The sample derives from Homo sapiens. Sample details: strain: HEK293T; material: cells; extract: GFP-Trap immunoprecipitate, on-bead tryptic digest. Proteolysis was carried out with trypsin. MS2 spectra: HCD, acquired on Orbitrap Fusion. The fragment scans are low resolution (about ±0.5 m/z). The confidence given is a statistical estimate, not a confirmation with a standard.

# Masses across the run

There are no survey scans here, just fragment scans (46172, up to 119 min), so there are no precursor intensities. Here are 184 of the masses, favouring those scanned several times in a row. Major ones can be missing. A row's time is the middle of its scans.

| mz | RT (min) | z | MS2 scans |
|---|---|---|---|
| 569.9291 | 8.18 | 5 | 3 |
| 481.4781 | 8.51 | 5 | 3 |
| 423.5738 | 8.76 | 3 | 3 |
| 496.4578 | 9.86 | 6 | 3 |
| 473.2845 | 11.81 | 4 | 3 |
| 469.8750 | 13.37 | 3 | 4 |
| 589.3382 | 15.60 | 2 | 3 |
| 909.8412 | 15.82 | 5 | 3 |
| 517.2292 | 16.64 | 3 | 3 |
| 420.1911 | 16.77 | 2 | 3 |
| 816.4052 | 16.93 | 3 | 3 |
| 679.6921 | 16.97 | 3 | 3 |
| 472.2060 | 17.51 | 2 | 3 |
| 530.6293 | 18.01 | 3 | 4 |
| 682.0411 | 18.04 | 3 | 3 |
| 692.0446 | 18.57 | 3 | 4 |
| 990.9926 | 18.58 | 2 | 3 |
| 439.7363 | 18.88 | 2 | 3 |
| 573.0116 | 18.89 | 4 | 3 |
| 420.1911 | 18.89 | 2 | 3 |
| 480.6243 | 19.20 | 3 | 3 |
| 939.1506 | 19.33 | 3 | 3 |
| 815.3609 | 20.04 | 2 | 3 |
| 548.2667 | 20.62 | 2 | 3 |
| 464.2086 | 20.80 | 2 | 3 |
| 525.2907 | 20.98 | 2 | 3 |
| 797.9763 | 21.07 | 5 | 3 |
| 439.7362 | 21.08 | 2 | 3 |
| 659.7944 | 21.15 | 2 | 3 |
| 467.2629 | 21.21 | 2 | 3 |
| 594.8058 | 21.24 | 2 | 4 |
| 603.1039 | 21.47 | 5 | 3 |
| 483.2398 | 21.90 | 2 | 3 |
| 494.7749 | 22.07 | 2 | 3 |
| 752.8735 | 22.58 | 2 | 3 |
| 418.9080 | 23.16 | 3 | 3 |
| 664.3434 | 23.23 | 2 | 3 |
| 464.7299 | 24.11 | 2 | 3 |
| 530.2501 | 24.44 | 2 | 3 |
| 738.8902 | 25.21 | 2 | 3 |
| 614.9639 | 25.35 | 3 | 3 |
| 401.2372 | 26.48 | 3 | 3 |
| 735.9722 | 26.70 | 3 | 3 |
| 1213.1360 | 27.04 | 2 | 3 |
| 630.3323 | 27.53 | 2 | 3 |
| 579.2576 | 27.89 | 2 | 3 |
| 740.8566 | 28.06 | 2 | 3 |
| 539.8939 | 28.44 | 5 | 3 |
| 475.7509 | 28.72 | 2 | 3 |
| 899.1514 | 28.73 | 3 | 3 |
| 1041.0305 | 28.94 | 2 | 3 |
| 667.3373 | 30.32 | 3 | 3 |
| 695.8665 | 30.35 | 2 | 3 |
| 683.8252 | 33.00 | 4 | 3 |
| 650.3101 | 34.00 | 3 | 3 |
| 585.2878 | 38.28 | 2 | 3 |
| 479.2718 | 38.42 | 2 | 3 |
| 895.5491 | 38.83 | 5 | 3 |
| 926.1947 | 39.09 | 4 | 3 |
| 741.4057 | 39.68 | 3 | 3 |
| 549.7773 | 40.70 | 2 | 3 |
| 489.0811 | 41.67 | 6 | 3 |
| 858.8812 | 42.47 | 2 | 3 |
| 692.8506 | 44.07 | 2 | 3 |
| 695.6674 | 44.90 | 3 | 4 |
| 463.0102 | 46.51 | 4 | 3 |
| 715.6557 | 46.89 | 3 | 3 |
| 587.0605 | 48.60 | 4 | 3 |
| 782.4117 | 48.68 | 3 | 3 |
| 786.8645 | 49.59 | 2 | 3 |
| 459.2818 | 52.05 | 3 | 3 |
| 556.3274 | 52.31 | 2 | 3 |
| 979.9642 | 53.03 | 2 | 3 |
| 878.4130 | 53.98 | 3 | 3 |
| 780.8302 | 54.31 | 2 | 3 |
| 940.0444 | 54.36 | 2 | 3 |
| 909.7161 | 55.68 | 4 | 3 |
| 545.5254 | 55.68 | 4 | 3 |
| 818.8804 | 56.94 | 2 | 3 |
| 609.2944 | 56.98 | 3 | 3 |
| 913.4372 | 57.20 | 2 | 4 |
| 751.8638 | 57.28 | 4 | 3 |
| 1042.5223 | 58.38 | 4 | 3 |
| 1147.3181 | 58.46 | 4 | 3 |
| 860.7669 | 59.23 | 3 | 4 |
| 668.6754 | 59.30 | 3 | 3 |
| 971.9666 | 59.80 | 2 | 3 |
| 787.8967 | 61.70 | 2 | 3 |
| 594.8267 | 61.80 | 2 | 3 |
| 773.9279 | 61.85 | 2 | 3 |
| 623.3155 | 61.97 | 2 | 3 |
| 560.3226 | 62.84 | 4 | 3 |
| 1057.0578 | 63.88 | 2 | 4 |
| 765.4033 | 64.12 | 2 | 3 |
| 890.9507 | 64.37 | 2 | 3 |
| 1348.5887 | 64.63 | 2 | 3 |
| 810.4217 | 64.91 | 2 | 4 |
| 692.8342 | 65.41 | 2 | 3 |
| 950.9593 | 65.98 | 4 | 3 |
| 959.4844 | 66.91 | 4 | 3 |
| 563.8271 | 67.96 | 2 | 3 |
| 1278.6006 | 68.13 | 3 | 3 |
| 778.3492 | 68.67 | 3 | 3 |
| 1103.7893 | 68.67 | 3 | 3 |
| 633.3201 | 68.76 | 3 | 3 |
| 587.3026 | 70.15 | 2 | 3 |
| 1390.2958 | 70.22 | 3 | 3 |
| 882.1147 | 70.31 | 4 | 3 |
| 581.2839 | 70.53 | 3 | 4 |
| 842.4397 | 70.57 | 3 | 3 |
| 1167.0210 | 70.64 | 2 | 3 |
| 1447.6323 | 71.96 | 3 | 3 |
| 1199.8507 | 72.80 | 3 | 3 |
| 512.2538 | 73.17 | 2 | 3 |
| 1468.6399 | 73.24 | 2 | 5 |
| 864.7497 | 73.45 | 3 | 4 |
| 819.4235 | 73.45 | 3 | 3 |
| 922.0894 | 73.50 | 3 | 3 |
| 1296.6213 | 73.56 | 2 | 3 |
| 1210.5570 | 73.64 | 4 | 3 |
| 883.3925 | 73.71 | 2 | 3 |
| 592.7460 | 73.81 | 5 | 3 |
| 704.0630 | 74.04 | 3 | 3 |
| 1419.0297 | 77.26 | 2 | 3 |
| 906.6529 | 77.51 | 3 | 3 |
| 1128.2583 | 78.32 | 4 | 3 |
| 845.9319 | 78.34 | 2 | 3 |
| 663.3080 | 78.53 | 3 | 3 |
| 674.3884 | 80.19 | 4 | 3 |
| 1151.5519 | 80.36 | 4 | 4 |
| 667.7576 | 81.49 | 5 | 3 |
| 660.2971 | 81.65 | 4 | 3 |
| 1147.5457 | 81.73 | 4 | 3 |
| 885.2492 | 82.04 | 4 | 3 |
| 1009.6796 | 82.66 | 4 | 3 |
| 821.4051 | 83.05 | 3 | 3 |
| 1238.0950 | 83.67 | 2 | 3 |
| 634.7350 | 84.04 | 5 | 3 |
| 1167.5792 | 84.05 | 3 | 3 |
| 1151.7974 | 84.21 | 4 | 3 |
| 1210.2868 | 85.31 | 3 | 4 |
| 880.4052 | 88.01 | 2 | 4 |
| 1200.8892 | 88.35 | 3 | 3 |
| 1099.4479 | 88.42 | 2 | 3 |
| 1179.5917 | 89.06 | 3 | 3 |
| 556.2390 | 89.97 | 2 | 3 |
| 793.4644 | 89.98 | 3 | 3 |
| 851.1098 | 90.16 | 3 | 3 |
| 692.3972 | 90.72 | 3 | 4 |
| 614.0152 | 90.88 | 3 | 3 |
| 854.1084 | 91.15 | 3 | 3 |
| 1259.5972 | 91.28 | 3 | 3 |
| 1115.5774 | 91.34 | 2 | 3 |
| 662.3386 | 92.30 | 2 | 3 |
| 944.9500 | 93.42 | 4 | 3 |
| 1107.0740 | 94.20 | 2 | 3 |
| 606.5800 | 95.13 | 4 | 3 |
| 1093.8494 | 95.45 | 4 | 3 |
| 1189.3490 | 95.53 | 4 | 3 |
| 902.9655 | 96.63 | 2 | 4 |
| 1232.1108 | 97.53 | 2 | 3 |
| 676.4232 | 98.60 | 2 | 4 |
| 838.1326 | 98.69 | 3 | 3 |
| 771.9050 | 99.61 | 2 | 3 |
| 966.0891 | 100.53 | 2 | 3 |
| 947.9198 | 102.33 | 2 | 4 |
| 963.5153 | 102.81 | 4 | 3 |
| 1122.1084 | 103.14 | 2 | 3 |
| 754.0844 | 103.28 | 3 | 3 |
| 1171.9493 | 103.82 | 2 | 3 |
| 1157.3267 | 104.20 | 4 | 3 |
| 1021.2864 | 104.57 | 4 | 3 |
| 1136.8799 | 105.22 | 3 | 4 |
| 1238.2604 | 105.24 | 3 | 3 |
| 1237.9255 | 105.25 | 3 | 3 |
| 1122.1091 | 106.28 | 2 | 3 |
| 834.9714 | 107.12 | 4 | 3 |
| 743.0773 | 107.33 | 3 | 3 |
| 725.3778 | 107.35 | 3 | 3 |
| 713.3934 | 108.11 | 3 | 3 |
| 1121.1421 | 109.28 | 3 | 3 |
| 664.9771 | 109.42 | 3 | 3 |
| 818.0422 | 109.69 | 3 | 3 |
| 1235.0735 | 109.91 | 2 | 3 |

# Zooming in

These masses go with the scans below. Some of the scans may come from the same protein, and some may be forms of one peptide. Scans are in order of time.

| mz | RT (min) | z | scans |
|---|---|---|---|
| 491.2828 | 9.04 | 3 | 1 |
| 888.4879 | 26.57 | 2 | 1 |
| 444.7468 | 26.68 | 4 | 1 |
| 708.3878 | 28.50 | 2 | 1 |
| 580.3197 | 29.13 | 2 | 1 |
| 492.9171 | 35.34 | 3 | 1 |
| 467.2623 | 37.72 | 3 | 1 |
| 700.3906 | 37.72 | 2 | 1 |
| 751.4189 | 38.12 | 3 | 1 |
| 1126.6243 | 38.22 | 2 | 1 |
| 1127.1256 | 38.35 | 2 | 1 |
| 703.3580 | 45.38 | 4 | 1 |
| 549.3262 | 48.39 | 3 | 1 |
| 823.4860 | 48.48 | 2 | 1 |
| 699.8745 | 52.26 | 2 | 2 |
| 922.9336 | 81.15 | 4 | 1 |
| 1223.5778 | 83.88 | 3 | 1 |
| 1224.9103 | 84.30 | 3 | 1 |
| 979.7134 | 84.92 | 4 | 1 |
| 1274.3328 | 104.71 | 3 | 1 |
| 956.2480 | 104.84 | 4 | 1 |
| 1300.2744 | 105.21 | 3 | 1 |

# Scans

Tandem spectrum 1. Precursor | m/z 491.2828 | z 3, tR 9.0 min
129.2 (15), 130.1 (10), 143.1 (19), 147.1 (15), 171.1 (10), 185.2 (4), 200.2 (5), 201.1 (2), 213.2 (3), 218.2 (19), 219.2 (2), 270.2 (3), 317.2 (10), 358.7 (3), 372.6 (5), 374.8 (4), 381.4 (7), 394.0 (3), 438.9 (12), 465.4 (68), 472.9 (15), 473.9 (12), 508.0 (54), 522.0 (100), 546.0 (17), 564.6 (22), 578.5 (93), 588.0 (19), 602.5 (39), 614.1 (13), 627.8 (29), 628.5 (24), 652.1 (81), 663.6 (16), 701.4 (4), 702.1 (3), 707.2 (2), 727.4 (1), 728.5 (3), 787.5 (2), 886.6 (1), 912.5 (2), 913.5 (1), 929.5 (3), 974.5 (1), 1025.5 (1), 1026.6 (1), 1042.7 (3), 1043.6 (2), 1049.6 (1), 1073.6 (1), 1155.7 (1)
Peak labels: 522.0 (b10++), 578.5 (b11++), 465.4 (b9++), 508.0 (y10++), 627.8 (b12++), 218.2 (y2+), 663.6 (b13++), 129.2 (a1+ or y1-H2O+), 147.1 (y1+), 472.9 (y9++), 317.2 (y3+), 372.6 (b7++), 200.2 (y2-H2O+), 1042.7 (b10+), 728.5 (y7+), 929.5 (b9+), 1043.6 (b10+ iso1), 1155.7 (b11+)
Leading candidate: RRSGASEANLIVAK
Probability correct: 99%

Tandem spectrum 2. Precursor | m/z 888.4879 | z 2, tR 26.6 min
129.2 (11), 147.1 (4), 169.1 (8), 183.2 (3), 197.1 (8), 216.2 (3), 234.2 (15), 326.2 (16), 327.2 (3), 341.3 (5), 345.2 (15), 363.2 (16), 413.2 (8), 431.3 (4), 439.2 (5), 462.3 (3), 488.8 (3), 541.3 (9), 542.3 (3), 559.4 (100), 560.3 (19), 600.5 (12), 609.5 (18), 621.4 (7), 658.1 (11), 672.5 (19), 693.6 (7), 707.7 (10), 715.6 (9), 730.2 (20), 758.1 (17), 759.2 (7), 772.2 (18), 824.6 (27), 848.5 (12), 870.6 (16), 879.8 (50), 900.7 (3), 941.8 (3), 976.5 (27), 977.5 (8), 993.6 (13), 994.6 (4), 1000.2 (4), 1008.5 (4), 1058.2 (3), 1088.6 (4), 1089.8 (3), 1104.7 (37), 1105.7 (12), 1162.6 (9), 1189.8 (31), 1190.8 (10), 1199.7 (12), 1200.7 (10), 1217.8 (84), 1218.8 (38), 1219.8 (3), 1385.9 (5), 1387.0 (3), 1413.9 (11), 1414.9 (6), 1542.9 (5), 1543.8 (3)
Peak labels: 559.4 (y5+), 1217.8 (b10+), 879.8 (parent-H2O++), 1218.8 (b10+ iso1), 1104.7 (b9+), 1189.8 (a10+), 976.5 (b8+), 730.2 (y12++), 560.3 (y5+ iso1), 672.5 (y6+), 772.2 (b13++), 609.5 (b10++), 363.2 (y3+), 345.2 (y3-H2O+), 234.2 (y2+), 1105.7 (b9+ iso1), 1199.7 (b10-H2O+), 848.5 (b7+), 1413.9 (b12+), 658.1 (b11++), 129.2 (y1-H2O+), 707.7 (b12++), 541.3 (y5-H2O+), 977.5 (b8+ iso1), 621.4 (b5+), 1414.9 (b12+ iso1), 1542.9 (b13+), 1385.9 (a12+), 147.1 (y1+), 462.3 (y4+), 216.2 (y2-H2O+), 1543.8 (b13+ iso1), 488.8 (b8++)
Leading candidate: STEFRNIQKLPVESK
Probability correct: 99%

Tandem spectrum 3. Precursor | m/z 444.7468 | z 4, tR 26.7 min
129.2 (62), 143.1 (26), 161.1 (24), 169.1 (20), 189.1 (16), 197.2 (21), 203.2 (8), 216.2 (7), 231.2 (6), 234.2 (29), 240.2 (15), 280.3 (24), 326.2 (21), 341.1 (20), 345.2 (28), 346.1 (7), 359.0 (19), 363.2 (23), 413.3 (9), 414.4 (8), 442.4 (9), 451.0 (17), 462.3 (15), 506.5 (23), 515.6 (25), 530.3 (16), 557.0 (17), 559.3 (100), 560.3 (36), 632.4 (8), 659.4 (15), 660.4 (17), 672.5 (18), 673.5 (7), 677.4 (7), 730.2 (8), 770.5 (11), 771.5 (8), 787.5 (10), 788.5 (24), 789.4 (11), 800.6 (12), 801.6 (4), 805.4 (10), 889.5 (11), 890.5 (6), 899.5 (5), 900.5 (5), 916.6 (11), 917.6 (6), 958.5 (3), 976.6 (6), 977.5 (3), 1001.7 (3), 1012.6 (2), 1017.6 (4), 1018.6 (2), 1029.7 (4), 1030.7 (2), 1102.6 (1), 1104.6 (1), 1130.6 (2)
Same neutral mass as scan 2, at another charge and at about the same time. Shared peaks include scan 2's b8+, b9+, y2+, y3+, y4+, y5+, y6+ and y12++.
Peak labels: 559.3 (y5+), 129.2 (y1-H2O+), 560.3 (y5+ iso1), 234.2 (y2+), 345.2 (y3-H2O+), 280.3 (y5++), 161.1 (a2+), 363.2 (y3+), 672.5 (y6+), 530.3 (y13+++), 189.1 (b2+), 462.3 (y4+), 800.6 (y7+), 730.2 (y12++), 673.5 (y6+ iso1), 216.2 (y2-H2O+), 976.6 (b8+), 801.6 (y7+ iso1), 977.5 (b8+ iso1), 958.5 (b8-H2O+), 1104.6 (b9+)
Leading candidate: STEFRNIQKLPVESK
Probability correct: 99%

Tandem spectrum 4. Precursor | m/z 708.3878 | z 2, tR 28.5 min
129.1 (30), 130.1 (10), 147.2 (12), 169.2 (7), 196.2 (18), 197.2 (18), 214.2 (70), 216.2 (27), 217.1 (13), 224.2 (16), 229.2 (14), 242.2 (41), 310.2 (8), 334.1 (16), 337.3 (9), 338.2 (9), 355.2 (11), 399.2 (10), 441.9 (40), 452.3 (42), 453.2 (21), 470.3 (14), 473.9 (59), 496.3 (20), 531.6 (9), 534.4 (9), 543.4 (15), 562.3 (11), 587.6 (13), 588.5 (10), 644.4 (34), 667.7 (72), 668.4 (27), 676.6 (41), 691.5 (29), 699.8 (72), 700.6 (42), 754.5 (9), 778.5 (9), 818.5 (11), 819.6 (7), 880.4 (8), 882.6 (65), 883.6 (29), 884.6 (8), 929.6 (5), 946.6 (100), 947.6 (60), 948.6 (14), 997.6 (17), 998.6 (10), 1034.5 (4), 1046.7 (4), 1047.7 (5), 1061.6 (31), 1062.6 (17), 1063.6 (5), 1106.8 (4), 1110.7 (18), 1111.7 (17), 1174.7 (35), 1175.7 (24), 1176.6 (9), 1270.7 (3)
Peak labels: 946.6 (y9+), 699.8 (parent-H2O++), 214.2 (a2+), 947.6 (y9+ iso1), 473.9 (y9++), 452.3 (y4+), 242.2 (b2+), 1174.7 (y11+), 644.4 (y12++), 1061.6 (y10+), 129.1 (y1-H2O+), 691.5 (b7-H2O+), 1175.7 (y11+ iso1), 1062.6 (y10+ iso1), 224.2 (b2-H2O+), 334.1 (y3-NH3+), 470.3 (b4+), 147.2 (y1+), 355.2 (b3+), 534.4 (y5-NH3+), 338.2 (b3-NH3+), 337.3 (b3-H2O+), 778.5 (y7+), 929.6 (y9-NH3+), 1047.7 (b10-H2O+), 1270.7 (y12-NH3+)
Leading candidate: QILDPAARVTGM[Oxidation]K
Probability correct: 99%

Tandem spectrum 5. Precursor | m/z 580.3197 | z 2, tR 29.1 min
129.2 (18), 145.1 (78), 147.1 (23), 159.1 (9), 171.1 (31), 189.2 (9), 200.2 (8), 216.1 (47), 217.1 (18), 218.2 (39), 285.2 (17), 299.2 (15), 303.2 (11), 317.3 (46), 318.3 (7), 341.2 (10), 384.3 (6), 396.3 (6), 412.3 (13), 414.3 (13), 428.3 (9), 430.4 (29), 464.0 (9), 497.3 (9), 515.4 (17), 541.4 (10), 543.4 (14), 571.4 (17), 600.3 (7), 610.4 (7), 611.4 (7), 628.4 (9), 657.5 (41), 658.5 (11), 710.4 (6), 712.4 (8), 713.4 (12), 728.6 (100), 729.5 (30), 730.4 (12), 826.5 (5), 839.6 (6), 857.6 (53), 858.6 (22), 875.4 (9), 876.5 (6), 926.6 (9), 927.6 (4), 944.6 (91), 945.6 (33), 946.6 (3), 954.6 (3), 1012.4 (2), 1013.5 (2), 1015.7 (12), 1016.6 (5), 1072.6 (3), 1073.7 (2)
Against scan 1, the neutral mass is about 312.20 Da lighter. The peaks in common include that scan's y1+, y2+, y3+ and y7+. Shifted by that mass: that scan's b10+ to 730.4 (b8+ here).
Peak labels: 728.6 (y7+), 944.6 (y9+), 145.1 (b2+), 857.6 (y8+), 216.1 (b3+), 317.3 (y3+), 657.5 (y6+), 218.2 (y2+), 945.6 (y9+ iso1), 729.5 (y7+ iso1), 430.4 (y4+), 147.1 (y1+), 858.6 (y8+ iso1), 129.2 (y1-H2O+), 285.2 (b4-H2O+), 571.4 (parent-H2O++), 299.2 (y3-H2O+), 543.4 (y5+), 414.3 (b5-H2O+), 412.3 (y4-H2O+), 713.4 (b8-NH3+), 730.4 (b8+), 1015.7 (y10+), 658.5 (y6+ iso1), 303.2 (b4+), 926.6 (y9-H2O+), 464.0 (y9-H2O++), 200.2 (y2-H2O+), 712.4 (b8-H2O+), 600.3 (b7-NH3+), 839.6 (y8-H2O+), 710.4 (y7-H2O+), 1016.6 (y10+ iso1), 826.5 (b9-NH3+), 1072.6 (y11+), 1073.7 (y11+ iso1)
Leading candidate: SGASEANLIVAK
Probability correct: 99%

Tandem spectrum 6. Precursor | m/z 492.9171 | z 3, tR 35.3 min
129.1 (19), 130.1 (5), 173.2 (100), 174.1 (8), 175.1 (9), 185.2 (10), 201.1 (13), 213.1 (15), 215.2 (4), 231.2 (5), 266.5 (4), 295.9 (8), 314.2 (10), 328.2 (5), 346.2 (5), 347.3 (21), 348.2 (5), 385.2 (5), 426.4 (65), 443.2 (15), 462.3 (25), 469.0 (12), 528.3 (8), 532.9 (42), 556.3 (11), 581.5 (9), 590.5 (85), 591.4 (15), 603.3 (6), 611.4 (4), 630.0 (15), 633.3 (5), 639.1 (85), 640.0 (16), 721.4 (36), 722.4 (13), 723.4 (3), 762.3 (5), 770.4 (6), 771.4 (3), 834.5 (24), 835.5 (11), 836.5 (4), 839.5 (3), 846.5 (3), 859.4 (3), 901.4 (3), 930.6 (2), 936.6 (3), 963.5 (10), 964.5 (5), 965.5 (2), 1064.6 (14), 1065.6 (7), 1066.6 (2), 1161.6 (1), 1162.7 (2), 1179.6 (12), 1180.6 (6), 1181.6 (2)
Peak labels: 173.2 (a2+), 639.1 (y11++), 590.5 (y5+ or y10++), 426.4 (y11+++), 532.9 (y9++), 721.4 (y6+), 462.3 (y4+), 834.5 (y7+), 347.3 (y3+), 630.0 (y11-H2O++), 1064.6 (y9+), 201.1 (b2+), 722.4 (y6+ iso1), 1179.6 (y10+), 835.5 (y7+ iso1), 963.5 (y8+), 175.1 (y1+), 581.5 (y10-H2O++), 295.9 (y5++), 1065.6 (y9+ iso1), 1180.6 (y10+ iso1), 964.5 (y8+ iso1), 385.2 (a4+), 1161.6 (y10-H2O+)
Leading candidate: SLPDTELMKDTAR
Probability correct: 99%

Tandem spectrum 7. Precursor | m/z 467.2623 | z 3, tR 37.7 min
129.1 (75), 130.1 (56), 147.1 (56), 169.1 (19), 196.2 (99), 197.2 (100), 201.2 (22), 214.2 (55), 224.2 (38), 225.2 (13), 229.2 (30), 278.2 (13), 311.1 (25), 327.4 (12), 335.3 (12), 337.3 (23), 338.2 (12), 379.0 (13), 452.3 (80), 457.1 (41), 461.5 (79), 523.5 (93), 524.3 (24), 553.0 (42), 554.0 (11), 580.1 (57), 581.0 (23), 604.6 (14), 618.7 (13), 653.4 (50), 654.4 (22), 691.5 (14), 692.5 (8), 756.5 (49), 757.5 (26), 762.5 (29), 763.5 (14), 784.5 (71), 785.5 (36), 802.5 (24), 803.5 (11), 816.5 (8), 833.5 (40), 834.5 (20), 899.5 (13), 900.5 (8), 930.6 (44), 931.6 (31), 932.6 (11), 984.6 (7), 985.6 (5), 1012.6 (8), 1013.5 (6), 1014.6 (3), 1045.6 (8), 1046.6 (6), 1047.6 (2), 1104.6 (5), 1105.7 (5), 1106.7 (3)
Compared with scan 4, this peptide measures about 16.00 Da lighter. The peaks in common include scan 4's y1+. Shifted by that mass: that scan's y7+ to 762.5, y9+ to 930.6, y10+ to 1045.6.
Peak labels: 523.5 (y10++), 452.3 (b4-H2O+), 461.5 (parent-H2O+++), 129.1 (y1-H2O+), 580.1 (y11++), 147.1 (y1+), 214.2 (a2+), 930.6 (y9+), 553.0 (b11-H2O++), 833.5 (y8+), 224.2 (b2-H2O+), 931.6 (y9+ iso1), 762.5 (y7+), 311.1 (y9+++ or b6-H2O++), 337.3 (b3-H2O+ or y6-H2O++), 834.5 (y8+ iso1), 763.5 (y7+ iso1), 691.5 (y6+), 278.2 (y2+), 327.4 (a3+), 335.3 (y3+), 1045.6 (y10+), 1046.6 (y10+ iso1), 1104.6 (b11-H2O+)
Leading candidate: QILDPAARVTGMK
Probability correct: 99%

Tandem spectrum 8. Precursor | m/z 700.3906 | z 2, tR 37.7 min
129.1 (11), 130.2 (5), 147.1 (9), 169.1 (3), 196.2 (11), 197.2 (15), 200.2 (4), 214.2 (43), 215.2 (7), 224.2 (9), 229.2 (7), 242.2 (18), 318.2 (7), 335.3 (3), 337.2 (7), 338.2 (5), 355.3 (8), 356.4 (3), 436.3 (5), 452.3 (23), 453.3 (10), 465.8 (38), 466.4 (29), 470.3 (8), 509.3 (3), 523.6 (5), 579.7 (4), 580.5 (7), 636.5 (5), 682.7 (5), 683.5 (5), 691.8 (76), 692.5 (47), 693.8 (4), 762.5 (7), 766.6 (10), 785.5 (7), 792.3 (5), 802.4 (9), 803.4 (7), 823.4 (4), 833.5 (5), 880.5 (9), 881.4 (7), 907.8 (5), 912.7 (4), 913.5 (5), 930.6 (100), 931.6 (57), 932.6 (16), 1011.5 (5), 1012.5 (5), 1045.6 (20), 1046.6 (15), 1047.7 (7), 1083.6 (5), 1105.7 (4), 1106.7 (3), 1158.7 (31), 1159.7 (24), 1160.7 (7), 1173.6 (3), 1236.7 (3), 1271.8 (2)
The same neutral mass as scan 7, in a different charge state and at about the same time. The peaks in common include that scan's y1+, y3+, y7+, y8+, y9+ and y10+.
Peak labels: 930.6 (y9+), 691.8 (parent-H2O++), 931.6 (y9+ iso1), 214.2 (a2+), 465.8 (y9++), 1158.7 (y11+), 1159.7 (y11+ iso1), 452.3 (b4-H2O+), 1045.6 (y10+), 242.2 (b2+), 1046.6 (y10+ iso1), 129.1 (y1-H2O+), 147.1 (y1+), 224.2 (b2-H2O+), 355.3 (b3+), 470.3 (b4+), 318.2 (y3-NH3+), 337.2 (b3-H2O+), 762.5 (y7+), 833.5 (y8+), 913.5 (y9-NH3+), 636.5 (y12++), 436.3 (y4+), 912.7 (y9-H2O+), 1105.7 (b11-NH3+), 335.3 (y3+), 1236.7 (b12-NH3+), 1106.7 (b11-NH3+ iso1), 1271.8 (y12+)
Leading candidate: QILDPAARVTGMK
Probability correct: 99%

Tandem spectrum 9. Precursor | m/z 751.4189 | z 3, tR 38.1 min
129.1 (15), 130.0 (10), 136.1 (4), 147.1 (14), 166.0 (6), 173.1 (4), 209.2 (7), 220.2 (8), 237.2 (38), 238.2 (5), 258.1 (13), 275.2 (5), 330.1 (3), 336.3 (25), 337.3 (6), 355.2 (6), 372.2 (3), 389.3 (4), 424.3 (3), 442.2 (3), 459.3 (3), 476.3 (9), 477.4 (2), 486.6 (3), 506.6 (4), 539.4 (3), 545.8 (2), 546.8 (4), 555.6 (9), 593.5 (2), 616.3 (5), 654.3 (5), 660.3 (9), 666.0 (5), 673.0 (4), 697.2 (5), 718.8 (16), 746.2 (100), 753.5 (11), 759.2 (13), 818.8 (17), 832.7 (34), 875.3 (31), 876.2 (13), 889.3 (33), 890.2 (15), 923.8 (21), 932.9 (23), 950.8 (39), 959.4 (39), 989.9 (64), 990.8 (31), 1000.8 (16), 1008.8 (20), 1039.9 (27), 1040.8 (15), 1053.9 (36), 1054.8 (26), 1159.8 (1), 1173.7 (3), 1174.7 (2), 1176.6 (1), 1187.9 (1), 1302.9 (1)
Peak labels: 989.9 (b17++), 959.4 (y16++), 237.2 (b2+), 1053.9 (b18++), 832.7 (b14++), 889.3 (b15++), 875.3 (y14++), 336.3 (b3+), 932.9 (b16++), 923.8 (b16-H2O++), 1008.8 (y17++), 718.8 (y18+++), 129.1 (y1-H2O+), 147.1 (y1+), 759.2 (b13++), 258.1 (y2-NH3+), 555.6 (b14+++), 476.3 (y4+), 660.3 (b6+ or b17+++), 209.2 (a2+), 275.2 (y2+), 136.1 (immonium Y), 673.0 (y17+++), 389.3 (y3+), 372.2 (y3-NH3+), 459.3 (y4-NH3+), 477.4 (y4+ iso1), 1176.6 (y10+)
Leading candidate: VHVPARPYRVLNNFISNQK
Probability correct: 99%

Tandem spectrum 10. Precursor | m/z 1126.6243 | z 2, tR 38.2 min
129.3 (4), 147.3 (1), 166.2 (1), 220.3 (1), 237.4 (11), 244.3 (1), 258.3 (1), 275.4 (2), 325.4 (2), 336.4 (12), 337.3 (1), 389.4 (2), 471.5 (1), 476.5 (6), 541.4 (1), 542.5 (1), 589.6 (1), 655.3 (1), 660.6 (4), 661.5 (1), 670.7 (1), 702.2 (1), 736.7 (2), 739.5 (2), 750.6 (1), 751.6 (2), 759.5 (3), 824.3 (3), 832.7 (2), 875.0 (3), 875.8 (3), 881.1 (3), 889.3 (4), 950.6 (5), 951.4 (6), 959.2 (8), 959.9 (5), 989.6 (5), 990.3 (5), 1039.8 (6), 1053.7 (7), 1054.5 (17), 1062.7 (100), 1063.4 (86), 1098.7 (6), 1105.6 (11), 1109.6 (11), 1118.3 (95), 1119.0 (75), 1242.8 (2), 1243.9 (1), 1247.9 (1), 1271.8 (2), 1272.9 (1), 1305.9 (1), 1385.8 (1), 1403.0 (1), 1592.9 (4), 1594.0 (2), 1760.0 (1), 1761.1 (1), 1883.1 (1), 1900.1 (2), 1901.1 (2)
Same neutral mass as scan 9, at another charge and at about the same time. Recurring here: scan 9's b3+, b15++, b18++, y1+, y2+, y3+, y14++ and y16++.
Peak labels: 336.4 (b3+), 237.4 (b2+), 959.2 (y16++), 1053.7 (b18++), 129.3 (y1-H2O+), 660.6 (b6+), 889.3 (b15++), 1592.9 (y13+), 875.0 (y14++), 1594.0 (y13+ iso1), 1900.1 (y16-NH3+), 275.4 (y2+), 389.4 (y3+), 1901.1 (y16-NH3+ iso1), 661.5 (b6+ iso1), 147.3 (y1+), 1403.0 (b12+)
Leading candidate: VHVPARPYRVLNNFISNQK
Probability correct: 99%

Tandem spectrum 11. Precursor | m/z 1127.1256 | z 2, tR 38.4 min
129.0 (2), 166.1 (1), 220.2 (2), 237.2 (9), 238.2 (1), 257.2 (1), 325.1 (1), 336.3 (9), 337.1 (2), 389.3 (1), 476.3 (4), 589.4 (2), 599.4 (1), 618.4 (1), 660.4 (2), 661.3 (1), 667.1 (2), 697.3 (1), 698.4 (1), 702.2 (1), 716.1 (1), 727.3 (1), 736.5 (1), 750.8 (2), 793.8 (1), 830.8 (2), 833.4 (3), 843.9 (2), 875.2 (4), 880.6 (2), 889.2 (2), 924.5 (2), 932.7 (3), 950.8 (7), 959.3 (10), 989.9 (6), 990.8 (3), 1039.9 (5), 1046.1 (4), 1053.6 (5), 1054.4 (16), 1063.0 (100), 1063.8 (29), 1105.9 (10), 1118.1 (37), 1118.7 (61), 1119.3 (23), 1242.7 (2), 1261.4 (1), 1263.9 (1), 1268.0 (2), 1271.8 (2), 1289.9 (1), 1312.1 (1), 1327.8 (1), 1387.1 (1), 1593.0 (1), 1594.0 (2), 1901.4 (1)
Peak labels: 1118.1 (parent-H2O++), 959.3 (y16++), 237.2 (b2+), 336.3 (b3+), 989.9 (b17++), 1053.6 (b18++), 875.2 (y14++), 833.4 (y7-NH3+), 932.7 (b16++), 889.2 (b15++), 660.4 (b6+), 129.0 (y1-H2O+), 589.4 (y5+), 661.3 (b6+ iso1)
Leading candidate: VHVPARPYRVLNNFISNQK selected as M+1
Probability correct: 99%

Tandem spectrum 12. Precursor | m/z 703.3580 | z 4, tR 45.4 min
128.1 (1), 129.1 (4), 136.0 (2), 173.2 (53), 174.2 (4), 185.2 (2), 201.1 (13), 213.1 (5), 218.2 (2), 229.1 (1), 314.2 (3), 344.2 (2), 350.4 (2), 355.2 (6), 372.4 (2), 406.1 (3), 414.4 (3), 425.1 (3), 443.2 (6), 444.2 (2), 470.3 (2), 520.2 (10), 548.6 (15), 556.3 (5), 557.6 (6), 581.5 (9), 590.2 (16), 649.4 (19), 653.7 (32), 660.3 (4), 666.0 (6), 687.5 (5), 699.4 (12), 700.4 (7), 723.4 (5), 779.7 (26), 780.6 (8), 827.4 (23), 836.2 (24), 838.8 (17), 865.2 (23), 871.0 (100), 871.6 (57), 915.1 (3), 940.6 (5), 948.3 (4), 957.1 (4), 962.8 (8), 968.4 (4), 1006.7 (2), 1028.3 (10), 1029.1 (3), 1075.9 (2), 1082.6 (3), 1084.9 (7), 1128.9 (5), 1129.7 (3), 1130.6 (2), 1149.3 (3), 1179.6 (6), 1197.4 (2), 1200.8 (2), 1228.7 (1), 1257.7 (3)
Relative to scan 6, the neutral mass is about 1333.67 Da heavier. Recurring here: scan 6's b2+. Shifted by that mass, divided by the ion's charge: scan 6's y5++ to 962.8 (y17++ here), y11+++ to 871.0 (y23+++ here).
Peak labels: 871.0 (y23+++), 173.2 (a2+), 827.4 (y7+), 838.8 (y22+++), 548.6 (b15+++), 201.1 (b2+), 699.4 (y6+), 1028.3 (y18++), 962.8 (y17++), 1084.9 (y19++), 700.4 (y6+ iso1), 355.2 (y3+), 940.6 (y8+), 129.1 (y1-H2O+), 1149.3 (y20++), 414.4 (y7++), 470.3 (y4+), 350.4 (y6++), 218.2 (y2+)
Leading candidate: SLPDTELMKDTARGQNLLQTQDHAK
Probability correct: 99%

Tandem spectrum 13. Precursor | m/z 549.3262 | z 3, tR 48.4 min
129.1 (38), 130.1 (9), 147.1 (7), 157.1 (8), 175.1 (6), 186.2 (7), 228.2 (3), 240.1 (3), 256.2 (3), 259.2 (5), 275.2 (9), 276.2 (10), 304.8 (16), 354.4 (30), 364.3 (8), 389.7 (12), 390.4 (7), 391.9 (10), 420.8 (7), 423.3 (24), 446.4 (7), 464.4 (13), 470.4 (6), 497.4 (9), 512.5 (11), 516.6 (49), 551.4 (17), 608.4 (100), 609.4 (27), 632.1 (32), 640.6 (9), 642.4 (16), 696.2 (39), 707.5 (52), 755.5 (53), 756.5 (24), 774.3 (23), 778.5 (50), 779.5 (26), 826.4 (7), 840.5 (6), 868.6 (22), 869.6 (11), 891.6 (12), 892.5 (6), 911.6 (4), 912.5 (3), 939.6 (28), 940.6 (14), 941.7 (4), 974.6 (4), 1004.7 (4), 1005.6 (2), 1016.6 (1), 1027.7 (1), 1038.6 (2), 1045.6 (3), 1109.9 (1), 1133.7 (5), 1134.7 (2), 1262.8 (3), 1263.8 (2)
Peak labels: 608.4 (y5+), 755.5 (b7+), 707.5 (y6+), 778.5 (y7+), 516.6 (y14+++), 696.2 (y12++), 129.1 (a2+), 632.1 (y11++), 354.4 (y6++), 939.6 (b9+), 609.4 (y5+ iso1), 779.5 (y7+ iso1), 756.5 (b7+ iso1), 423.3 (y3+), 774.3 (y14++), 868.6 (b8+), 551.4 (y4+), 304.8 (y5++), 642.4 (b6+), 940.6 (b9+ iso1), 464.4 (y12+++), 389.7 (y7++), 891.6 (y8+), 869.6 (b8+ iso1), 276.2 (y2+), 497.4 (y13+++), 157.1 (b2+), 446.4 (y8++), 892.5 (y8+ iso1), 470.4 (b9++), 175.1 (y1+), 259.2 (y2-NH3+), 1133.7 (y10+), 1004.7 (y9+), 1262.8 (y11+), 228.2 (a3+), 256.2 (b3+), 1134.7 (y10+ iso1), 1263.8 (y11+ iso1), 1038.6 (b10+), 1005.6 (y9+ iso1)
Leading candidate: VGVKEELLAVGKFTR
Probability correct: 99%

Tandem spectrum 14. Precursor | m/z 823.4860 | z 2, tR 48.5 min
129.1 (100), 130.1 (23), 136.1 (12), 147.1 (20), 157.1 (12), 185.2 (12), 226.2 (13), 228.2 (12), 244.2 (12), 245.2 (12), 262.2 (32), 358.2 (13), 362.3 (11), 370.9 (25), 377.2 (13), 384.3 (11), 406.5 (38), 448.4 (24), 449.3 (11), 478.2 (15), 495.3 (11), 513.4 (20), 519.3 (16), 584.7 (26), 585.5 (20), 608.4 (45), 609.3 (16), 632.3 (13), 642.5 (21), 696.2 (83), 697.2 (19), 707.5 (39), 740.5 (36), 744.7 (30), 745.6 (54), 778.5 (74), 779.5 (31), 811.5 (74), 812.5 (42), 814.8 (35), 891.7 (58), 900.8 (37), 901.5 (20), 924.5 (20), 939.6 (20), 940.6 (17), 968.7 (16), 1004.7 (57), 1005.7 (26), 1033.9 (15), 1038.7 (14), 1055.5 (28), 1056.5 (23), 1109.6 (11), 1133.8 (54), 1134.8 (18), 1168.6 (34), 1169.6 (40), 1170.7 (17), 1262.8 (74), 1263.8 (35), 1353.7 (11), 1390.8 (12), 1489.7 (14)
Same neutral mass as scan 13, in a different charge state and at about the same time. Recurring here: that scan's y5+, y6+, y7+, y8+, y9+, y10+, y11+ and y12++.
Peak labels: 129.1 (a2+), 696.2 (y12++), 778.5 (y7+), 1262.8 (y11+), 891.7 (y8+), 1004.7 (y9+), 745.6 (y13++), 1133.8 (y10+), 608.4 (y5+), 707.5 (y6+), 1263.8 (y11+ iso1), 814.8 (parent-H2O++), 779.5 (y7+ iso1), 1005.7 (y9+ iso1), 642.5 (b6+), 513.4 (b5+), 939.6 (b9+), 1134.8 (y10+ iso1), 609.3 (y5+ iso1), 1038.7 (b10+), 1390.8 (y12+), 157.1 (b2+), 228.2 (a3+), 384.3 (b4+), 495.3 (b5-H2O+)
Leading candidate: VGVKEELLAVGKFTR
Probability correct: 99%

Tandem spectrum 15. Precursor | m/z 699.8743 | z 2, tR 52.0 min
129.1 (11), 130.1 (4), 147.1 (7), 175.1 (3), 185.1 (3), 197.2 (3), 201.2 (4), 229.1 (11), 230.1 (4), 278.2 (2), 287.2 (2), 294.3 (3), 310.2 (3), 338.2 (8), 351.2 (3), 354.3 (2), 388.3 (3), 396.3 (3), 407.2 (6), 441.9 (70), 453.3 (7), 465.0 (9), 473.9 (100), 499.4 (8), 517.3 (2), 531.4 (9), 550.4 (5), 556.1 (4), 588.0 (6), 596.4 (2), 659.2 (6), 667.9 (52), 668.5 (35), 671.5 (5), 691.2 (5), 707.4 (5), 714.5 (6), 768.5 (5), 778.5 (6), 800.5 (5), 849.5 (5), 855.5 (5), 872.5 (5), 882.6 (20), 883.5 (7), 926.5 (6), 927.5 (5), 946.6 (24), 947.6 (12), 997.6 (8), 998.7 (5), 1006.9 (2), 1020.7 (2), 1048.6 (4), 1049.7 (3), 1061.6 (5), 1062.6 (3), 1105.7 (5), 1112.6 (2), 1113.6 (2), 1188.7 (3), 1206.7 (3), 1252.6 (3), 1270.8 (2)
Relative to scan 4, the neutral mass is about 17.03 Da lighter. Shared peaks include scan 4's y1+, y7+, y9+, y9++ and y10+. Moved by the same mass: that scan's b3+ to 338.2, b4+ to 453.3.
Peak labels: 473.9 (y9++), 946.6 (y9+), 947.6 (b9+), 129.1 (y1-H2O+), 531.4 (y10++), 465.0 (y9-H2O++), 338.2 (b3+), 453.3 (b4+), 147.1 (y1+), 588.0 (y11++), 778.5 (y7+), 849.5 (y8+), 1061.6 (y10+), 707.4 (y6+), 550.4 (b5+), 1105.7 (b11+), 1048.6 (b10+), 1062.6 (y10+ iso1), 197.2 (a2+), 294.3 (y2+), 1049.7 (b10+ iso1), 351.2 (y3+), 1252.6 (b12+), 310.2 (a3+), 354.3 (y6++), 1270.8 (y12-NH3+), 1020.7 (a10+)
Leading candidate: [Gln->pyro-Glu]-QILDPAARVTGM[Oxidation]K
Probability correct: 99%

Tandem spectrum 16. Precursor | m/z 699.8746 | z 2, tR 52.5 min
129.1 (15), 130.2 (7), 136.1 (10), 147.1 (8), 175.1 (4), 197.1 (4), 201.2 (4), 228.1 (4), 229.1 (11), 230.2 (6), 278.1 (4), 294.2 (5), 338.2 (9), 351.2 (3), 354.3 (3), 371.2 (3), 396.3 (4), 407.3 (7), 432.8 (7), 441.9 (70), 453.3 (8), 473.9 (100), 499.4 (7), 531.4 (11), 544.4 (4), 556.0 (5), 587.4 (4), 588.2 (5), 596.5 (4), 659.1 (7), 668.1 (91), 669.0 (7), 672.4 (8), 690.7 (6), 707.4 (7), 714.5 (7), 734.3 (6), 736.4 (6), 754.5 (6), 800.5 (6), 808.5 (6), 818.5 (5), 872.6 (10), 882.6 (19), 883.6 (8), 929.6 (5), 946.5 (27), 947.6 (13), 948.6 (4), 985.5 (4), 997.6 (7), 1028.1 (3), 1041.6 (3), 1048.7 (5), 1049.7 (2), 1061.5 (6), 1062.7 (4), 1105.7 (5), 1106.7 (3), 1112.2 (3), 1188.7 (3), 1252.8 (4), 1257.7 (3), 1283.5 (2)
Same precursor as scan 15. Shared peaks include scan 15's y2+, y3+, y6+, y6++, y9+, y9++, y10+ and y10++.
Peak labels: 473.9 (y9++), 946.5 (y9+), 129.1 (y1-H2O+), 947.6 (b9+), 531.4 (y10++), 338.2 (b3+), 453.3 (b4+), 147.1 (y1+), 707.4 (y6+), 1061.5 (y10+), 294.2 (y2+), 1048.7 (b10+), 1105.7 (b11+), 197.1 (a2+), 1252.8 (b12+), 948.6 (b9+ iso1), 351.2 (y3+), 1106.7 (b11+ iso1), 354.3 (y6++), 1049.7 (b10+ iso1)
Leading candidate: [Gln->pyro-Glu]-QILDPAARVTGM[Oxidation]K
Probability correct: 99%

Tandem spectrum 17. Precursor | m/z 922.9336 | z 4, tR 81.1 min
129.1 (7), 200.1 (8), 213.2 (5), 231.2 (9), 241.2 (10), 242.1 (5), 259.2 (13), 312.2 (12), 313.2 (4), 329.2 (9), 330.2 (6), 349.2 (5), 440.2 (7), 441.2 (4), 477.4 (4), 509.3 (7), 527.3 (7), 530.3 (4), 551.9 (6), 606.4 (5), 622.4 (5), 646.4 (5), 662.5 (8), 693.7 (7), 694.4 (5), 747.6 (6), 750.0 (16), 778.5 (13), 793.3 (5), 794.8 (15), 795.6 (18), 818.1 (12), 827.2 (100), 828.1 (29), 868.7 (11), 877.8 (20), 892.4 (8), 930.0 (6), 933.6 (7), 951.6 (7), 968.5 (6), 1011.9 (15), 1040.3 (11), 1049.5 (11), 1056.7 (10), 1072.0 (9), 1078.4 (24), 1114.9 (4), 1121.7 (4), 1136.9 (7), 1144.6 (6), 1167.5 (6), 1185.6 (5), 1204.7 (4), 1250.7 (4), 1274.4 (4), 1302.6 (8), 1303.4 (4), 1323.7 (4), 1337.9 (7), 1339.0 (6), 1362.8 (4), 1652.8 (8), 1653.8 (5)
Peak labels: 827.2 (y15++), 877.8 (y16++), 750.0 (y13++), 794.8 (y21-H2O+++ or y21-NH3+++), 259.2 (b2+), 778.5 (y14++), 312.2 (b3-H2O+), 868.7 (y23+++ or y16-H2O++), 241.2 (b2-H2O+), 1056.7 (y9+), 1072.0 (y19++ or y29-H2O+++), 231.2 (a2+ or y2-NH3+), 1302.6 (y23++), 892.4 (y24+++), 1652.8 (y15+), 440.2 (b4-H2O+), 951.6 (y8-H2O+), 129.1 (y1-H2O+), 1337.9 (y24++), 527.3 (b5-H2O+), 930.0 (y25+++), 1185.6 (y10+), 1653.8 (y15+ iso1), 349.2 (y3+), 606.4 (y5+), 477.4 (y4+)
Leading candidate: EEAQSLEDLAGFKELFQTPGPSEESM[Oxidation]TDEKTTK
Probability correct: 99%

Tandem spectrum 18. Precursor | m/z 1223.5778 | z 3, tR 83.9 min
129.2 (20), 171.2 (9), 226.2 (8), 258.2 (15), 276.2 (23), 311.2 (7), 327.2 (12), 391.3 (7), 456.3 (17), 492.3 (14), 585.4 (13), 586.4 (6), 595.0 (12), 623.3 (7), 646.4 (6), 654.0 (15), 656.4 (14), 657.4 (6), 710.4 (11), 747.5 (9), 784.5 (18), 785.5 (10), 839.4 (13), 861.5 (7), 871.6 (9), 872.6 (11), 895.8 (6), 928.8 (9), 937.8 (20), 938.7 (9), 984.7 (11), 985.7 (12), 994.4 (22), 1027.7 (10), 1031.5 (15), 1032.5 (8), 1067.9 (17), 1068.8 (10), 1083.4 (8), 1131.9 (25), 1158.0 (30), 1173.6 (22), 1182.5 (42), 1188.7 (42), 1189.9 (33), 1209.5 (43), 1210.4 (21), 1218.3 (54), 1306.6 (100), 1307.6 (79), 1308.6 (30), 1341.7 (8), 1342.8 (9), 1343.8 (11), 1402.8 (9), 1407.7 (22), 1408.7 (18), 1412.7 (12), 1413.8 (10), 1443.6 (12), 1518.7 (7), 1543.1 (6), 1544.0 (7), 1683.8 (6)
Peak labels: 1306.6 (y12+), 1307.6 (y12+ iso1), 1209.5 (y11+), 1182.5 (b21++), 1158.0 (y31+++), 1131.9 (b20++ or b31+++), 276.2 (y2+), 1407.7 (y13+), 994.4 (b18++), 1210.4 (y11+ iso1), 937.8 (b17++), 129.2 (y1-H2O+), 784.5 (b7+), 1408.7 (y13+ iso1), 1067.9 (b19++), 456.3 (b4+), 258.2 (y2-H2O+), 654.0 (y12++), 656.4 (b6+), 492.3 (y4+), 839.4 (y7+), 585.4 (b5+), 1443.6 (y26++), 327.2 (b3+), 1412.7 (b13+), 710.4 (y6+), 984.7 (b9+), 1413.8 (b13+ iso1), 785.5 (b7+ iso1), 871.6 (b8+), 171.2 (a2+), 1341.7 (b12+), 391.3 (y3+), 1518.7 (y14-NH3+), 623.3 (y5+), 1543.1 (y28++), 586.4 (b5+ iso1), 657.4 (b6+ iso1)
Leading candidate: TPKEEAQSLEDLAGFKELFQTPGPSEESMTDEK
Probability correct: 99%

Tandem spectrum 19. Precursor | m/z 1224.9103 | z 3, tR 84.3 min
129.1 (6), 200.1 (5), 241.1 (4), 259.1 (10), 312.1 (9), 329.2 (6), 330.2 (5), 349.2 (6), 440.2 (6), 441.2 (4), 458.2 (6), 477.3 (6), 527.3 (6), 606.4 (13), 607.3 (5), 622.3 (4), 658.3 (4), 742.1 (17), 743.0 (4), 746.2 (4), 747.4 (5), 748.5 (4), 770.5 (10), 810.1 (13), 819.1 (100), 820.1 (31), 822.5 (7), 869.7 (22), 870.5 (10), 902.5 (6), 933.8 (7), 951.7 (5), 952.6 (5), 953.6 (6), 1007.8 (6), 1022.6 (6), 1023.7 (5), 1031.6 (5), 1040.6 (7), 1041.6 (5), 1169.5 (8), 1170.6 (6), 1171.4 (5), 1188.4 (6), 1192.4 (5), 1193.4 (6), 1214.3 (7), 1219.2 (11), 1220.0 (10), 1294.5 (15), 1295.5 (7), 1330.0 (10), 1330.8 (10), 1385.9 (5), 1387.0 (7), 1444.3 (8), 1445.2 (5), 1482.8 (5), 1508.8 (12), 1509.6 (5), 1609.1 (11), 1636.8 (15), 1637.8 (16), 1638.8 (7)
Against scan 17, the neutral mass is about 16.00 Da lighter. The peaks in common include scan 17's b2+, y3+, y4+ and y5+. Shifted by that mass, divided by the ion's charge: that scan's y9+ to 1040.6, y10+ to 1169.5, y13++ to 742.1, y14++ to 770.5, y15+ to 1636.8.
Peak labels: 819.1 (y15++), 869.7 (y16++), 742.1 (y13++), 1637.8 (y15+ iso1), 1294.5 (y23++), 1636.8 (y15+), 606.4 (y5+), 810.1 (y15-H2O++), 1219.2 (parent-H2O+++), 770.5 (y14++), 1330.0 (y24++), 259.1 (b2+), 312.1 (b3-H2O+), 1169.5 (y10+), 1040.6 (y9+), 822.5 (y7+), 902.5 (b8+), 527.3 (b5-H2O+), 1188.4 (b22++), 129.1 (y1-H2O+), 349.2 (y3+), 440.2 (b4-H2O+), 953.6 (y8+), 1170.6 (y10+ iso1), 1022.6 (y9-H2O+), 477.3 (y4+), 458.2 (b4+), 1041.6 (y9+ iso1), 1482.8 (y13+), 607.3 (y5+ iso1), 241.1 (b2-H2O+), 658.3 (b6+)
Leading candidate: EEAQSLEDLAGFKELFQTPGPSEESMTDEKTTK
Probability correct: 99%

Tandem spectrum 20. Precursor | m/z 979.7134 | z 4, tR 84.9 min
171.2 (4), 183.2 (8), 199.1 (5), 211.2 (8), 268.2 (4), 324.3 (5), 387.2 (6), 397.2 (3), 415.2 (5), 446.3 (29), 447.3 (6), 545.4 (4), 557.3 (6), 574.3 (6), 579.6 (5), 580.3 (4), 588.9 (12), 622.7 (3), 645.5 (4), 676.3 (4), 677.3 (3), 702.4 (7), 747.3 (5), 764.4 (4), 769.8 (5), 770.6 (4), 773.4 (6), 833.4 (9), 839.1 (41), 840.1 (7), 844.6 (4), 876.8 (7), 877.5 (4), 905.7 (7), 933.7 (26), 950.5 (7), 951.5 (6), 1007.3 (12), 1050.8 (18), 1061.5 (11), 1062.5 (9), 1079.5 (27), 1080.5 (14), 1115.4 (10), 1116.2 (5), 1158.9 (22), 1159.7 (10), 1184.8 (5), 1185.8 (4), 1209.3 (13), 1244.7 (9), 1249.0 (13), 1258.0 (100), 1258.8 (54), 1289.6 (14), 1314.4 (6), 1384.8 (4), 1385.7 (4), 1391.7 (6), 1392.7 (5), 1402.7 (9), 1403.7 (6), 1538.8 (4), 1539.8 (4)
Peak labels: 1258.0 (y24++), 839.1 (y24+++), 446.3 (y4+), 1079.5 (b10+), 933.7 (y18++), 1158.9 (y22++), 1050.8 (y20++), 1289.6 (b12+), 1080.5 (b10+ iso1), 1249.0 (y24-H2O++ or y24-NH3++), 1209.3 (y23++), 588.9 (b11++), 1007.3 (y19++), 1061.5 (b10-H2O+), 1115.4 (y21++), 1062.5 (b10-H2O+ iso1), 1402.7 (b13+), 1244.7 (y12+), 950.5 (b9+), 702.4 (y6+), 773.4 (y7+), 574.3 (y5+), 447.3 (y4+ iso1), 1314.4 (y25++), 1403.7 (b13+ iso1), 557.3 (y5-NH3+), 1391.7 (y13+), 1392.7 (y13+ iso1), 747.3 (b7-NH3+), 1538.8 (y14+), 1539.8 (y14+ iso1), 1384.8 (b13-H2O+), 764.4 (b7+), 844.6 (y8+)
Leading candidate: QFQGTDSGEEPLLPTSESFGGNVFFSAQNAAKQPSDK
Probability correct: 99%

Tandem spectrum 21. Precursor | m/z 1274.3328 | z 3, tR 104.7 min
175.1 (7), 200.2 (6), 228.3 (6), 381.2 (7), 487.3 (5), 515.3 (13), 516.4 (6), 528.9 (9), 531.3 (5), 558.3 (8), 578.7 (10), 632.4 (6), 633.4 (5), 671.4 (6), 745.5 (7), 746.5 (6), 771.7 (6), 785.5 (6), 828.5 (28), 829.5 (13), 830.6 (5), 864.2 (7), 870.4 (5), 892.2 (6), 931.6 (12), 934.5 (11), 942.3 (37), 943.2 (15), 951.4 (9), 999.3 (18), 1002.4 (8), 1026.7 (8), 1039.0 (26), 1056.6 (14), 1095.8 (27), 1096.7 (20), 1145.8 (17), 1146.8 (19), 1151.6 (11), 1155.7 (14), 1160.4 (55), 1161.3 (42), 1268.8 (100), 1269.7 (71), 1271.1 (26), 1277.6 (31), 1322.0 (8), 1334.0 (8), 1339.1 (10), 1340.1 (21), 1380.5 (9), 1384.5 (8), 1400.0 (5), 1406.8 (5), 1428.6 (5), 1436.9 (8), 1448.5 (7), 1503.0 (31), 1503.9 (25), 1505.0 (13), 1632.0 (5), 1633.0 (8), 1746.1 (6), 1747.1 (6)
Peak labels: 1160.4 (b21++), 942.3 (y15++), 1503.0 (y12+), 1277.6 (y21++), 828.5 (b8+), 1095.8 (b20++), 1039.0 (b19++), 1503.9 (y12+ iso1), 1145.8 (y9+), 1056.6 (b10+), 1155.7 (b11+), 515.3 (b5+), 829.5 (b8+ iso1), 931.6 (y7+), 1339.1 (b24++), 578.7 (b11++), 1380.5 (b25-H2O++), 528.9 (b10++), 1026.7 (y8-H2O+), 1334.0 (y22++), 1436.9 (b26-H2O++), 175.1 (y1+), 745.5 (y6+), 1747.1 (y14+ iso1), 632.4 (y5+), 516.4 (b5+ iso1), 1746.1 (y14+), 531.3 (y4+), 487.3 (a5+), 1632.0 (y13+)
Leading candidate: TRGSIPTDVEVLPTETEIHNEPFLTLWLTQVER
Probability correct: 90%

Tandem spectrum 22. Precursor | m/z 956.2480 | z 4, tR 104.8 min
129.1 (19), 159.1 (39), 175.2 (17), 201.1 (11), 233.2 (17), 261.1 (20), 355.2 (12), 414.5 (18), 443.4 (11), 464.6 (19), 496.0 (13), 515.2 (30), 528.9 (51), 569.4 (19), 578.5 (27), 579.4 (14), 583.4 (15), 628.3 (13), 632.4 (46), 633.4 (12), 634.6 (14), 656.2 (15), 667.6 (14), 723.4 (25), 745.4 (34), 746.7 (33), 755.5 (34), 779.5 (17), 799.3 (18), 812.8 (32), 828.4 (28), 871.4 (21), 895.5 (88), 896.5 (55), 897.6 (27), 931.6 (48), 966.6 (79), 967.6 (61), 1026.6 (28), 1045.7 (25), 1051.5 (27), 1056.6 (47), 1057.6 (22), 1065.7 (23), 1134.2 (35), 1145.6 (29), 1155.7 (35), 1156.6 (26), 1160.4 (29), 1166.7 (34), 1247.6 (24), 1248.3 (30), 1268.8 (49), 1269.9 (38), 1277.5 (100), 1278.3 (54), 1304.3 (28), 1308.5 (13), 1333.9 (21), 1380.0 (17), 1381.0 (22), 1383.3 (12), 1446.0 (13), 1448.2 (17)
Peak labels: 1277.5 (y21++), 528.9 (b10++), 1268.8 (b12+), 931.6 (y7+), 1056.6 (b10+), 632.4 (y5+), 159.1 (immonium W), 1269.9 (b12+ iso1), 1155.7 (b11+), 745.4 (y6+), 515.2 (b5+), 1145.6 (y9+), 828.4 (b8+), 1026.6 (y8-H2O+ or b27+++), 578.5 (b11++), 1156.6 (b11+ iso1), 1381.0 (b25-H2O++), 1057.6 (b10+ iso1), 464.6 (b9++), 175.2 (y1+), 1448.2 (y24++), 633.4 (y5+ iso1)
Leading candidate: TRGSIPTDVEVLPTETEIHN[Deamidated]EPFLTLWLTQVER
Probability correct: 45%
Competing matches: TRGSIPTDVEVLPTETEIHNEPFLTLWLTQVER selected as M+1 - 35%; anything else - 20%
A deamidated peptide is hard to tell from a heavier isotope of the unmodified one.

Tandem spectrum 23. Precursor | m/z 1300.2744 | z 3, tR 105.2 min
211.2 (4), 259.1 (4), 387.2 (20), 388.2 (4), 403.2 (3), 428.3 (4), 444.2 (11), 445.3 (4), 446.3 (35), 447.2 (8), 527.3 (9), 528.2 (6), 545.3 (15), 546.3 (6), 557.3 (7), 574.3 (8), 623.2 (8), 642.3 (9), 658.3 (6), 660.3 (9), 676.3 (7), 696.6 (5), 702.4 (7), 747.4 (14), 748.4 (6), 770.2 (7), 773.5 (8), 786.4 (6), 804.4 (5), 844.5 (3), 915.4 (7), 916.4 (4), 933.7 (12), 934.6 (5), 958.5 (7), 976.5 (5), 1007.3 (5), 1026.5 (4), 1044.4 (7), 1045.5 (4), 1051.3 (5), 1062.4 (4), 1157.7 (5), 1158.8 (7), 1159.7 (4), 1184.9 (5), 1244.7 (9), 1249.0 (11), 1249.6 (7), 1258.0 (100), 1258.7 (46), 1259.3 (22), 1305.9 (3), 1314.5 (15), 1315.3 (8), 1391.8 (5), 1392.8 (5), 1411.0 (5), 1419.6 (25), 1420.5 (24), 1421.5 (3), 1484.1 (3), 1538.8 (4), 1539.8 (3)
Compared with scan 20, this peptide measures about 17.02 Da lighter. Shared peaks include scan 20's y8+, y12+, y13+, y14+, y18++, y22++, y24++ and y25++. Shifted by that mass: scan 20's b7+ to 747.4, b10+ to 1062.4.
Peak labels: 1258.0 (y24++), 446.3 (y4+), 1419.6 (y27++), 387.2 (b3+), 545.3 (b5+), 1314.5 (y25++), 747.4 (b7+), 933.7 (y18++), 444.2 (b4+), 1249.0 (y24-NH3++ or y24-H2O++), 642.3 (b6-H2O+), 527.3 (b5-H2O+), 660.3 (b6+), 1244.7 (y12+), 773.5 (y7+), 447.2 (y4+ iso1), 574.3 (y5+), 557.3 (y5-NH3+), 1158.8 (y22++), 1044.4 (b10-H2O+), 702.4 (y6+), 958.5 (y9+), 915.4 (b9-H2O+), 786.4 (b8-H2O+), 748.4 (b7+ iso1), 546.3 (b5+ iso1), 804.4 (b8+), 1157.7 (y11+), 1392.8 (y13+ iso1), 1391.8 (y13+), 1538.8 (y14+), 388.2 (b3+ iso1), 259.1 (b2+), 1062.4 (b10+), 445.3 (b4+ iso1), 428.3 (y4-H2O+), 844.5 (y8+), 1539.8 (y14+ iso1)
Leading candidate: [Gln->pyro-Glu]-QFQGTDSGEEPLLPTSESFGGNVFFSAQNAAKQPSDK
Probability correct: 99%

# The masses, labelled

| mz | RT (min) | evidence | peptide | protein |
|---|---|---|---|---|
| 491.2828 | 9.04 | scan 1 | RRSGASEANLIVAK | MKI67 |
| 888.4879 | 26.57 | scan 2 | STEFRNIQKLPVESK | MKI67 |
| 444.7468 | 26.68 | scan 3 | STEFRNIQKLPVESK | MKI67 |
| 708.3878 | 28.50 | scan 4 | QILDPAARVTGM[Oxidation]K | MKI67 |
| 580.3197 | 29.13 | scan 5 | SGASEANLIVAK | MKI67 |
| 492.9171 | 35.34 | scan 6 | SLPDTELMKDTAR | MKI67 |
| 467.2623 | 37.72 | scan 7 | QILDPAARVTGMK | MKI67 |
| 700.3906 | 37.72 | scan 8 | QILDPAARVTGMK | MKI67 |
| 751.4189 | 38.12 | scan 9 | VHVPARPYRVLNNFISNQK | MKI67 |
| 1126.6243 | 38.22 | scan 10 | VHVPARPYRVLNNFISNQK | MKI67 |
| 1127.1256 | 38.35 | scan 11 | VHVPARPYRVLNNFISNQK selected as M+1 | MKI67 |
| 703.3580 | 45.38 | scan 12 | SLPDTELMKDTARGQNLLQTQDHAK | MKI67 |
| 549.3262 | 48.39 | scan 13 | VGVKEELLAVGKFTR | MKI67 |
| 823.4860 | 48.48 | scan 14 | VGVKEELLAVGKFTR | MKI67 |
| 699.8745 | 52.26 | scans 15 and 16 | [Gln->pyro-Glu]-QILDPAARVTGM[Oxidation]K | MKI67 |
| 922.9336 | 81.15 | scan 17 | EEAQSLEDLAGFKELFQTPGPSEESM[Oxidation]TDEKTTK | MKI67 |
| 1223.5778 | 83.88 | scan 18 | TPKEEAQSLEDLAGFKELFQTPGPSEESMTDEK | MKI67 |
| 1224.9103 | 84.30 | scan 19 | EEAQSLEDLAGFKELFQTPGPSEESMTDEKTTK | MKI67 |
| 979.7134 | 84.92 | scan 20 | QFQGTDSGEEPLLPTSESFGGNVFFSAQNAAKQPSDK | MKI67 |
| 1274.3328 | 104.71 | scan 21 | TRGSIPTDVEVLPTETEIHNEPFLTLWLTQVER | MKI67 |
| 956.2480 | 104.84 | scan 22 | TRGSIPTDVEVLPTETEIHN[Deamidated]EPFLTLWLTQVER (only a guess) | MKI67, if the peptide is right |
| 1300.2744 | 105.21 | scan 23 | [Gln->pyro-Glu]-QFQGTDSGEEPLLPTSESFGGNVFFSAQNAAKQPSDK | MKI67 |

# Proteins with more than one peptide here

- Scans 1, 2, 3, 4, 5, 6, 7, 8, 9, 10, 11, 12, 13, 14, 15, 16, 17, 18, 19, 20, 21 and 23: 12 peptides of Proliferation marker protein Ki-67 (MKI67, P46013). These scans cover residues 422-454, 646-659, 727-745, 787-823, 878-892, 969-993, 1032-1046, 1074-1086 and 1091-1126 of its 3256 residues. Scan 22 may belong here too.